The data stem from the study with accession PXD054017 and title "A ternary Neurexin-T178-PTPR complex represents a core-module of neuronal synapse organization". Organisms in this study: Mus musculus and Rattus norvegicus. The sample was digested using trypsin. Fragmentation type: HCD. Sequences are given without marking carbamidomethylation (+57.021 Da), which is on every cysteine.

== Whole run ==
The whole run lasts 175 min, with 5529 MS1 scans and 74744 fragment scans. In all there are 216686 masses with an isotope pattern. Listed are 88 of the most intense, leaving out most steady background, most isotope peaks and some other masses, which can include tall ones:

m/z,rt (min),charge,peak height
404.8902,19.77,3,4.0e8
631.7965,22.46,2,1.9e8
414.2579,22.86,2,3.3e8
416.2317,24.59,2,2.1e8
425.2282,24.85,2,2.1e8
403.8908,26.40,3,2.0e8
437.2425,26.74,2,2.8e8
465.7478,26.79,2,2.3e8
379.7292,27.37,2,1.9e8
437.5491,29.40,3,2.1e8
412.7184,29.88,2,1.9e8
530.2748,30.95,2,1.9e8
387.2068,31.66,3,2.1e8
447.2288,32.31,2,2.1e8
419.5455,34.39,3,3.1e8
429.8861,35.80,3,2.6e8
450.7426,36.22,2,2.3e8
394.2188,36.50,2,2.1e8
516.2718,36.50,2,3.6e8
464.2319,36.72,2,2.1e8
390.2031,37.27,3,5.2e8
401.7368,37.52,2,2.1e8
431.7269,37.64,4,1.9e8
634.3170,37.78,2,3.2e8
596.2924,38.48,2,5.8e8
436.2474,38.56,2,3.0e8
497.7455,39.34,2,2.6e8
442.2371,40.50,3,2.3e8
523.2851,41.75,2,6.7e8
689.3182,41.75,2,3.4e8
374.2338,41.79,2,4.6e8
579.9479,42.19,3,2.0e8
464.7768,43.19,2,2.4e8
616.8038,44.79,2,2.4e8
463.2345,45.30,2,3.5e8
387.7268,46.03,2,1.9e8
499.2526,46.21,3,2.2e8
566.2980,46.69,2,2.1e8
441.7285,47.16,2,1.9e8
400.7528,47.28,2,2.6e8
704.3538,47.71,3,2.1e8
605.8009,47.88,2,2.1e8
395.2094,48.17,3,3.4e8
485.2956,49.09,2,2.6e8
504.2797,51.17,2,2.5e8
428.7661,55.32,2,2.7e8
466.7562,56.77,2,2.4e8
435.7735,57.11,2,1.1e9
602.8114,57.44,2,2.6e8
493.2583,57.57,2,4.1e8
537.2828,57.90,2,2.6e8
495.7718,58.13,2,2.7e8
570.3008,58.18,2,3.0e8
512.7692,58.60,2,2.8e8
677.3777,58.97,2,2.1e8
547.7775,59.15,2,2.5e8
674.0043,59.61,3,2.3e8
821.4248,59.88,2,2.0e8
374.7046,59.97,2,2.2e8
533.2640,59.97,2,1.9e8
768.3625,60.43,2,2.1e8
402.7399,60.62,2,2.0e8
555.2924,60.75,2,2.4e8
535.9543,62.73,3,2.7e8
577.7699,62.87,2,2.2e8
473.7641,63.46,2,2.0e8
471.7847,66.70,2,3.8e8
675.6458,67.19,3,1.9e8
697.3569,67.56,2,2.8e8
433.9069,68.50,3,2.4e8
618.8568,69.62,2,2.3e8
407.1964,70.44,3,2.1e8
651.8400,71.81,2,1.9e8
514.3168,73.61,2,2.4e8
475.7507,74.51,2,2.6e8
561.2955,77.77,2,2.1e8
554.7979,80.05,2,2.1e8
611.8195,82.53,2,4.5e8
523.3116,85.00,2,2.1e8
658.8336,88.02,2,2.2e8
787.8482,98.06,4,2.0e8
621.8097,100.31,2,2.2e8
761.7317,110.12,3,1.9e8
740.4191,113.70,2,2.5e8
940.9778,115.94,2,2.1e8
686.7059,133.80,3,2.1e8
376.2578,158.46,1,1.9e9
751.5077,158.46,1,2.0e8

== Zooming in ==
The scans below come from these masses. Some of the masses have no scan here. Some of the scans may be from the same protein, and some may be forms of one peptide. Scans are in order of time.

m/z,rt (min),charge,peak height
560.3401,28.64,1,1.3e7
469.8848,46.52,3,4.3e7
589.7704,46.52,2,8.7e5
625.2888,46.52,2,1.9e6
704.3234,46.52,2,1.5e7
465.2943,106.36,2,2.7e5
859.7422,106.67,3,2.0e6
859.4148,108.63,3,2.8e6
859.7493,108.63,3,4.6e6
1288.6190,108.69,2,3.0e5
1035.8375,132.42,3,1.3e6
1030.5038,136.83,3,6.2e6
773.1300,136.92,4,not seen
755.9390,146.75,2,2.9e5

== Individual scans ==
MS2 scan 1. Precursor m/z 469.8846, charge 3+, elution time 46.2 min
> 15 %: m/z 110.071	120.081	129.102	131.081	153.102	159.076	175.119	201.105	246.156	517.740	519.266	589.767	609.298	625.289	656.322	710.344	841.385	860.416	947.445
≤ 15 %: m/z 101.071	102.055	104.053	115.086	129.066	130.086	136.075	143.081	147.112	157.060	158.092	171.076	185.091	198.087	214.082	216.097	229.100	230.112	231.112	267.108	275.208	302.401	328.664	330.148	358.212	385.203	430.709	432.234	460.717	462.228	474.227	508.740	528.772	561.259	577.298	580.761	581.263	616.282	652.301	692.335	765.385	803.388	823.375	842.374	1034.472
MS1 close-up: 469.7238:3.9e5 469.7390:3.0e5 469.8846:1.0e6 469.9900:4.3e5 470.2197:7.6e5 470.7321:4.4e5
Marked peaks: 175.119 [y1 +R], 246.156 [y2 +A], 432.234 [y3 +W], 519.266 [y4 +S], 656.322 [y5 +H], 328.664 [y5^2], 803.388 [y6 +F], 860.416 [y7 +G], 430.709 [y7^2], 947.445 [y8 +S], 474.227 [y8^2], 1034.472 [y9 +S], 517.740 [y9^2], 561.259 [y10^2 +S], 589.767 [y11^2 +G], 625.289 [y12^2 +A], 159.076 [b2 +SA], 230.112 [b3 +A], 158.092 [y1-17], 508.740 [y9-18^2], 580.761 [y11-18^2], 581.263 [y11-17^2], 616.282 [y12-18^2], 652.301 [y13-17^2], 131.081 [a2], 101.071 [internal-AG-28], 115.086 [internal-AA-28], 129.066 [internal-AG], 143.081 [internal-AA], 198.087 [internal-AGS-18], 216.097 [internal-AGS], 110.071 [imm. H], 120.081 [imm. F]
Putative peptide: SAAGSSSGFHSWAR
Match confidence: 0.99
From: Neurofilament heavy polypeptide (Nefh, P19246)

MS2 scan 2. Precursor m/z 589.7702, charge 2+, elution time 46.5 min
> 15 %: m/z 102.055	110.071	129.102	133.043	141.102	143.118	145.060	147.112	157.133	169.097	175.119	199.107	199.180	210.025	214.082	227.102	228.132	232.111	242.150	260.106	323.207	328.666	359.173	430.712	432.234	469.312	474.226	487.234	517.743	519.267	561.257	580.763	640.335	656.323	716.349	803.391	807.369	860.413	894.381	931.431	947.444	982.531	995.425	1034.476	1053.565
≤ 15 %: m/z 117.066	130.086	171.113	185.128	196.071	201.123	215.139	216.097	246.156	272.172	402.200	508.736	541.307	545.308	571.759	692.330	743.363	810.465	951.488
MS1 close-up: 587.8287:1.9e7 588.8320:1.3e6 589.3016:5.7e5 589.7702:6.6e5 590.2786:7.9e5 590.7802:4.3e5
Relative to scan 1, this peptide measures about 229.11 Da lighter. The two peak together, so the shorter may have broken off the longer in the ion source. The peaks in common include scan 1's y6, y7, y7^2, y8, y8^2, y9, y9^2 and y10^2.
Marked peaks: 175.119 [y1 +R], 246.156 [y2 +A], 432.234 [y3 +W], 519.267 [y4 +S], 656.323 [y5 +H], 328.666 [y5^2], 803.391 [y6 +F], 402.200 [y6^2], 860.413 [y7 +G], 430.712 [y7^2], 947.444 [y8 +S], 474.226 [y8^2], 1034.476 [y9 +S], 517.743 [y9^2], 561.257 [y10^2 +S], 145.060 [b2 +GS], 508.736 [y9-18^2], 214.082 [b3-18], 117.066 [a2], 580.763 [precursor-18^2], 110.071 [imm. H]
Putative peptide: GSSSGFHSWAR
Match confidence: 0.99
From: Neurofilament heavy polypeptide (Nefh, P19246)

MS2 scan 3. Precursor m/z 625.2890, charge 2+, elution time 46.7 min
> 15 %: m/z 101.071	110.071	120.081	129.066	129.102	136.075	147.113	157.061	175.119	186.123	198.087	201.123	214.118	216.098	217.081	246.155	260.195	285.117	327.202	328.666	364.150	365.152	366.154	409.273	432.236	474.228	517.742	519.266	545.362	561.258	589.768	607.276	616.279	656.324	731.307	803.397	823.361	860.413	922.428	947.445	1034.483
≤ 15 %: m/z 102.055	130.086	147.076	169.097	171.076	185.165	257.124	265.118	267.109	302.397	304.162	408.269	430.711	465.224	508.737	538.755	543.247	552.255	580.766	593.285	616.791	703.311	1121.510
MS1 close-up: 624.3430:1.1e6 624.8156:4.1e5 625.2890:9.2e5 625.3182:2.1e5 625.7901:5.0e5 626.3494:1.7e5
Relative to scan 2, the neutral mass is about 71.04 Da heavier. The two peak together, so the shorter may have broken off the longer in the ion source. Shared peaks include scan 2's y6, y7, y7^2, y8, y8^2, y9, y9^2 and y10^2. Moved by the same mass: that scan's b2 to 216.098 (b3 here).
Marked peaks: 175.119 [y1 +R], 246.155 [y2 +A], 432.236 [y3 +W], 519.266 [y4 +S], 656.324 [y5 +H], 803.397 [y6 +F], 860.413 [y7 +G], 430.711 [y7^2], 947.445 [y8 +S], 474.228 [y8^2], 1034.483 [y9 +S], 517.742 [y9^2], 1121.510 [y10 +S], 561.258 [y10^2], 589.768 [y11^2 +G], 129.066 [b2 +AG], 216.098 [b3 +S], 731.307 [b8], 366.154 [b8^2], 465.224 [y8-18^2], 508.737 [y9-18^2], 552.255 [y10-18^2], 580.766 [y11-18^2], 198.087 [b3-18], 285.117 [b4-18], 101.071 [a2], 703.311 [a8], 616.279 [precursor-18^2], 110.071 [imm. H], 120.081 [imm. F], 616.791 [precursor-18^2 13C]
Putative peptide: AGSSSGFHSWAR
Match confidence: 0.99
From: Neurofilament heavy polypeptide (Nefh, P19246)

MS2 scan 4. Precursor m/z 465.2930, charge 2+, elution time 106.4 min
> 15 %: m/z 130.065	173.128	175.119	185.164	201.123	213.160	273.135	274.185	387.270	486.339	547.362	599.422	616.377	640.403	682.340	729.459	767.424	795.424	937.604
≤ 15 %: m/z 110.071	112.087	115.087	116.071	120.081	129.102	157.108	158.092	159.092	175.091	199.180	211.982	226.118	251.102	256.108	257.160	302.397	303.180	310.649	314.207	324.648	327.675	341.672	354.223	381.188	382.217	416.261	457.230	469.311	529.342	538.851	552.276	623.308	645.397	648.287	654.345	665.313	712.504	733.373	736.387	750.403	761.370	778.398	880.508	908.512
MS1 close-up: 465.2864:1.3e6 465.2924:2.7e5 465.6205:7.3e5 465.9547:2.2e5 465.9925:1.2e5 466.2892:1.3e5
Marked peaks: nothing assigned
Putative peptide: no reliable match
Seems to contain ions of: NWRPQLLVLVR, 3+, precursor 465.29. Ions: 175.119 [y1], 274.185 [y2], 387.270 [y3], 457.230 [b3], 486.339 [y4], 599.422 [y5], 682.340 [b5], 712.504 [y6], 795.424 [b6], 908.512 [b7]

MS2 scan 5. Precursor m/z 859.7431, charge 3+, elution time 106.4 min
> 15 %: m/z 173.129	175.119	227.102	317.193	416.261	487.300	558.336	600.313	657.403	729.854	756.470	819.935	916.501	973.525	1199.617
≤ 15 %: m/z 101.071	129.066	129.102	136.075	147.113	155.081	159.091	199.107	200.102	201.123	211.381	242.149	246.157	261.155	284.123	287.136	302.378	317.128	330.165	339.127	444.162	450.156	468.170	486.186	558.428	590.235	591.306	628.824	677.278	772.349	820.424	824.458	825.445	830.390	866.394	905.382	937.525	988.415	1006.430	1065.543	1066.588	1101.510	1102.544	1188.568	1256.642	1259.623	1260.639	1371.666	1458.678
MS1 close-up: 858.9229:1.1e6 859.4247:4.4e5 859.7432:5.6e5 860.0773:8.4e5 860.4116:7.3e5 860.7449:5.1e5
Marked peaks: 175.119 [y1 +R], 246.157 [y2 +A], 317.193 [y3 +A], 416.261 [y4 +V], 487.300 [y5 +A], 558.336 [y6 +A], 657.403 [y7 +V], 756.470 [y8 +V], 916.501 [y9 +C], 973.525 [y10 +G], 1199.617 [y12 +PE], 600.313 [y12^2], 1256.642 [y13 +G], 628.824 [y13^2], 1371.666 [y14 +N[Deamidated]], 729.854 [y15^2 +S], 129.066 [b2 +GA], 200.102 [b3 +A], 287.136 [b4 +S], 590.235 [b7 +STD], 677.278 [b8 +S], 905.382 [b10 +LD], 1006.430 [b11 +T], 591.306 [y12-18^2], 772.349 [b9-18], 988.415 [b11-18], 1101.510 [b12-18], 101.071 [a2], 155.081 [internal-GP], 173.129 [internal-SL-28], 199.107 [internal-PE-28], 201.123 [internal-SL], 227.102 [internal-PE], 242.149 [internal-VAA], 284.123 [internal-GPE], 317.128 [internal-GCV], 330.165 [internal-LDT], 444.162 [internal-PEGC]
Putative peptide: GAASSTDSLDTLSN[Deamidated]GPEGCVVAAVAAR
Match confidence: 0.40
Competing matches: none of these [0.60]
From: Neurofilament heavy polypeptide (Nefh, P19246), if the peptide is right

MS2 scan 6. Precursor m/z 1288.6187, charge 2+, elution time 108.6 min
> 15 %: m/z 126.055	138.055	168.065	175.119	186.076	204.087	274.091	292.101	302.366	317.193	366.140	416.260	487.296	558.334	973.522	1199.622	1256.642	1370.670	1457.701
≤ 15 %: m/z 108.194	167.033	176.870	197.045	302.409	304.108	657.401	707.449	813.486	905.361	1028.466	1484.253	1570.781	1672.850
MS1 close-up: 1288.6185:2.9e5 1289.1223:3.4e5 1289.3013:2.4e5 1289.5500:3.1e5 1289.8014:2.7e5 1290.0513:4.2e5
Marked peaks: 175.119 [y1 +R], 317.193 [y3 +AA], 416.260 [y4 +V], 487.296 [y5 +A], 558.334 [y6 +A], 657.401 [y7 +V], 973.522 [y10 +GCV], 1199.622 [y12 +PE], 1256.642 [y13 +G], 1370.670 [y14 +N], 1457.701 [y15 +S], 1570.781 [y16 +L], 905.361 [b10], 304.108 [internal-STD]
Putative peptide: GAASSTDSLDTLSNGPEGCVVAAVAAR
Match confidence: 0.99
From: Neurofilament heavy polypeptide (Nefh, P19246)

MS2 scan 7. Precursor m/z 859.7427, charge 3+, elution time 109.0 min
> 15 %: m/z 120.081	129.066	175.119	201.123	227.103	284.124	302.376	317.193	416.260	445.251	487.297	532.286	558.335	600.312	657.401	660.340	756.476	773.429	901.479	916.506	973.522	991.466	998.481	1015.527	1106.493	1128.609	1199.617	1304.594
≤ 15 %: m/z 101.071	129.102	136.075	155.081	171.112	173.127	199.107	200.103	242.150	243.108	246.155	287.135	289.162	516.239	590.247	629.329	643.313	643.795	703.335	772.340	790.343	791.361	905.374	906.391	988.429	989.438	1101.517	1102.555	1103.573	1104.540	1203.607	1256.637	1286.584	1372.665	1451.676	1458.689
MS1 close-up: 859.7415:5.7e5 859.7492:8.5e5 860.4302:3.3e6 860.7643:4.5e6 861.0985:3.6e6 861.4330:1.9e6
Marked peaks: 175.119 [y1 +R], 246.155 [y2 +A], 317.193 [y3 +A], 416.260 [y4 +V], 487.297 [y5 +A], 558.335 [y6 +A], 657.401 [y7 +V], 756.476 [y8 +V], 916.506 [y9 +C], 973.522 [y10 +G], 1102.555 [y11 +E], 1199.617 [y12 +P], 600.312 [y12^2], 1256.637 [y13 +G], 1458.689 [y15 +SN[Deamidated]], 129.066 [b2 +GA], 200.103 [b3 +A], 287.135 [b4 +S], 590.247 [b7 +STD], 905.374 [b10 +SLD], 772.340 [b9-18], 988.429 [b11-18], 1101.517 [b12-18], 101.071 [a2], 155.081 [internal-GP], 171.112 [internal-VA], 173.127 [internal-SL-28], 199.107 [internal-PE-28], 201.123 [internal-SL], 227.103 [internal-PE], 242.150 [internal-VAA], 284.124 [internal-GPE], 1103.573 [y11 13C]
Putative peptide: GAASSTDSLDTLSN[Deamidated]GPEGCVVAAVAAR
Match confidence: 0.40
Competing matches: none of these [0.60]
From: Neurofilament heavy polypeptide (Nefh, P19246), if the peptide is right

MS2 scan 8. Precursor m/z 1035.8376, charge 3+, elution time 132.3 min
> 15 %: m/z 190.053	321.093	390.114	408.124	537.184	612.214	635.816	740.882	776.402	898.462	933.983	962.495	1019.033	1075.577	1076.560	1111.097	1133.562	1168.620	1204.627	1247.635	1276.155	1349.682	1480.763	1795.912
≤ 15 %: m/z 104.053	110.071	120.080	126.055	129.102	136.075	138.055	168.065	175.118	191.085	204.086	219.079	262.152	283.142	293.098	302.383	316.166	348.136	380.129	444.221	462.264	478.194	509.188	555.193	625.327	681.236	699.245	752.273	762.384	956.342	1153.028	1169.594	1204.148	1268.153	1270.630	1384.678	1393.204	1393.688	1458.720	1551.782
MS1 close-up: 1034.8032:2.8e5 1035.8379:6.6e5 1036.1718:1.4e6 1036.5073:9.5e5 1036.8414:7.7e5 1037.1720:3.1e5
Marked peaks: 175.118 [y1 +R], 262.152 [y2 +S], 462.264 [y4 +SL], 625.327 [y5 +Y], 762.384 [y6 +H], 962.495 [y8 +SL], 1076.560 [y10 +GG], 1133.562 [y11 +G], 1270.630 [y12 +H], 635.816 [y12^2], 1480.763 [y14 +PL], 740.882 [y14^2], 1551.782 [y15 +A], 776.402 [y15^2], 1795.912 [y17 +PF], 898.462 [y17^2], 933.983 [y18^2 +A], 1019.033 [y20^2 +LG], 1075.577 [y21^2 +L], 1111.097 [y22^2 +A], 1168.620 [y23^2 +D], 1247.635 [y25^2 +SA], 1276.155 [y26^2 +G], 1349.682 [y27^2 +F], 1393.204 [y28^2 +S], 1458.720 [y29^2 +M], 190.053 [b1 +[Acetyl]-M[Oxidation]], 321.093 [b2 +M], 408.124 [b3 +S], 555.193 [b4 +F], 612.214 [b5 +G], 699.245 [b6 +S], 956.342 [b9 +ADA], 1384.678 [y28-17^2], 390.114 [b3-18], 537.184 [b4-18], 681.236 [b6-18], 752.273 [b7-18], 293.098 [a2], 380.129 [a3], 191.085 [internal-MS-28], 219.079 [internal-MS], 316.166 [internal-APF], 104.053 [imm. M], 110.071 [imm. H], 120.080 [imm. F], 136.075 [imm. Y], 1393.688 [y28^2 13C]
Putative peptide: [Acetyl]-M[Oxidation]MSFGSADALLGAPFAPLHGGGSLHYSLSR
Match confidence: 0.85
Competing matches: [Acetyl]-MM[Oxidation]SFGSADALLGAPFAPLHGGGSLHYSLSR [0.15]
From: Neurofilament heavy polypeptide (Nefh, P19246)

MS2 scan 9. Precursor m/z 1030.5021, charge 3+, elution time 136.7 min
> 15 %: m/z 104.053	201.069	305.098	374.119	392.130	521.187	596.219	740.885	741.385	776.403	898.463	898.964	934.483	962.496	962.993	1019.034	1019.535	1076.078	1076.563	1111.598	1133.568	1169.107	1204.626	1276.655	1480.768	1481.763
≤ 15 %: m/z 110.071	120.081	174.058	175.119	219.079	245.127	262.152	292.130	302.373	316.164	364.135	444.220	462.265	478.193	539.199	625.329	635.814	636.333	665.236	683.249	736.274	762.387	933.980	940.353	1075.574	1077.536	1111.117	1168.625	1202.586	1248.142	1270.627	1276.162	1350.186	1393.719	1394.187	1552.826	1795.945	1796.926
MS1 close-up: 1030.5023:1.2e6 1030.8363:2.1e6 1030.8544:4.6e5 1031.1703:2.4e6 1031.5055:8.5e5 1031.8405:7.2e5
Against scan 8, the neutral mass is about 16.01 Da lighter. The peaks in common include scan 8's y14^2, y15^2, y17, y17^2, y18^2, y20^2, y21^2 and y26^2. Shifted by that mass: that scan's b4 to 539.199, b5 to 596.219, b6 to 683.249, b9 to 940.353.
Marked peaks: 175.119 [y1 +R], 262.152 [y2 +S], 462.265 [y4 +SL], 625.329 [y5 +Y], 762.387 [y6 +H], 962.496 [y8 +SL], 1019.535 [y9 +G], 1133.568 [y11 +GG], 1270.627 [y12 +H], 635.814 [y12^2], 1480.768 [y14 +PL], 740.885 [y14^2], 776.403 [y15^2 +A], 1795.945 [y17 +PF], 898.463 [y17^2], 933.980 [y18^2 +A], 1019.034 [y20^2 +LG], 1075.574 [y21^2 +L], 1276.162 [y26^2], 174.058 [b1 +[Acetyl]-M], 305.098 [b2 +M], 392.130 [b3 +S], 539.199 [b4 +F], 596.219 [b5 +G], 683.249 [b6 +S], 940.353 [b9 +ADA], 245.127 [y2-17], 374.119 [b3-18], 521.187 [b4-18], 665.236 [b6-18], 736.274 [b7-18], 364.135 [a3], 201.069 [internal-MS-18], 219.079 [internal-MS], 292.130 [internal-SFG], 316.164 [internal-APF], 104.053 [imm. M], 110.071 [imm. H], 120.081 [imm. F], 741.385 [y14^2 13C], 898.964 [y17^2 13C], 934.483 [y18^2 13C], 1076.078 [y21^2 13C], 1076.563 [y21^2 13C2], 1481.763 [y14 13C], 1796.926 [y17 13C]
Putative peptide: [Acetyl]-MMSFGSADALLGAPFAPLHGGGSLHYSLSR
Match confidence: 0.99
From: Neurofilament heavy polypeptide (Nefh, P19246)

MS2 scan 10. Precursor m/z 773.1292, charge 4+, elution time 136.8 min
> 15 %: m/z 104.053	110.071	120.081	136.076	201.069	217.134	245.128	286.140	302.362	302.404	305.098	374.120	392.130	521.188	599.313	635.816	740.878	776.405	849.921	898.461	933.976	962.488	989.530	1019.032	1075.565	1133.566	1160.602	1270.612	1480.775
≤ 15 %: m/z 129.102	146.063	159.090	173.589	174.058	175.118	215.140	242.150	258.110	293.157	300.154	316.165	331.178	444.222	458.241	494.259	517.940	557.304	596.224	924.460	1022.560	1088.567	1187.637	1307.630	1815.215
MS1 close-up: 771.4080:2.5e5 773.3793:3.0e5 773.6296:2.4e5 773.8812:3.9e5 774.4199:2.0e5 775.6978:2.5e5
The same neutral mass as scan 9, at another charge and at about the same time. The peaks in common include that scan's y12^2, y14, y14^2, y15^2, y17^2, y18^2, y20^2 and y21^2.
Marked peaks: 175.118 [y1 +R], 962.488 [y8], 1133.566 [y11 +GGG], 1270.612 [y12 +H], 635.816 [y12^2], 1480.775 [y14 +PL], 740.878 [y14^2], 494.259 [y14^3], 776.405 [y15^2 +A], 517.940 [y15^3], 849.921 [y16^2 +F], 898.461 [y17^2 +P], 599.313 [y17^3], 933.976 [y18^2 +A], 1019.032 [y20^2 +LG], 1075.565 [y21^2 +L], 174.058 [b1 +[Acetyl]-M], 305.098 [b2 +M], 392.130 [b3 +S], 596.224 [b5 +FG], 245.128 [y2-17], 374.120 [b3-18], 521.188 [b4-18], 146.063 [a1], 242.150 [internal-LGA], 258.110 [internal-ADA], 300.154 [internal-DAL], 316.165 [internal-APF], 104.053 [imm. M], 110.071 [imm. H], 120.081 [imm. F], 136.076 [imm. Y]
Putative peptide: [Acetyl]-MMSFGSADALLGAPFAPLHGGGSLHYSLSR
Match confidence: 0.98
From: Neurofilament heavy polypeptide (Nefh, P19246)

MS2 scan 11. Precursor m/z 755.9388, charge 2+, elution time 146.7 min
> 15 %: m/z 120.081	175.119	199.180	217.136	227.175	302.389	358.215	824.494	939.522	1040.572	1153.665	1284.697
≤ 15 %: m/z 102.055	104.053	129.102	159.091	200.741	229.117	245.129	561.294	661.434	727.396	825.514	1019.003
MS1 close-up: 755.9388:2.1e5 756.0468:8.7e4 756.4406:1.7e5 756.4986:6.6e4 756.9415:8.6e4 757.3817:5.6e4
Marked peaks: 175.119 [y1 +R], 661.434 [y5], 824.494 [y6 +Y], 939.522 [y7 +D], 1040.572 [y8 +T], 1153.665 [y9 +I], 1284.697 [y10 +M], 227.175 [b2 +LI], 358.215 [b3 +M], 199.180 [a2], 217.136 [internal-IM-28], 245.129 [internal-IM], 104.053 [imm. M], 120.081 [imm. F]
Putative peptide: LIMITDYLLLFR
Match confidence: 0.99
From: Insulin receptor (Insr, P15208)

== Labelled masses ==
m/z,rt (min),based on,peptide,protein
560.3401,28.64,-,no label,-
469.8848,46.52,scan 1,SAAGSSSGFHSWAR,Nefh
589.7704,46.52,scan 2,GSSSGFHSWAR,Nefh
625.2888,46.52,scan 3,AGSSSGFHSWAR,Nefh
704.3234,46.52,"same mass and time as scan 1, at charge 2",SAAGSSSGFHSWAR,Nefh
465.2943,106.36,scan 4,no label,-
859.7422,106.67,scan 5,GAASSTDSLDTLSN[Deamidated]GPEGCVVAAVAAR (only a guess),"Nefh, if the peptide is right"
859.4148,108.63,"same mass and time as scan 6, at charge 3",GAASSTDSLDTLSNGPEGCVVAAVAAR,Nefh
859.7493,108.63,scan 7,GAASSTDSLDTLSN[Deamidated]GPEGCVVAAVAAR (only a guess),"Nefh, if the peptide is right"
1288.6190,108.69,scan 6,GAASSTDSLDTLSNGPEGCVVAAVAAR,Nefh
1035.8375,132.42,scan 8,[Acetyl]-M[Oxidation]MSFGSADALLGAPFAPLHGGGSLHYSLSR (site uncertain),Nefh
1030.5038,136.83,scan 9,[Acetyl]-MMSFGSADALLGAPFAPLHGGGSLHYSLSR,Nefh
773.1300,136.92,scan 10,[Acetyl]-MMSFGSADALLGAPFAPLHGGGSLHYSLSR,Nefh
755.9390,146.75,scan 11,LIMITDYLLLFR,Insr

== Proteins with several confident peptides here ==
- Scans 1, 2, 3, 6, 8, 9 and 10: 5 peptides of Neurofilament heavy polypeptide (Nefh, P19246). These scans cover residues 1-30, 39-52 and 67-93 of its 1090 residues. Scans 5 and 7 may belong here too.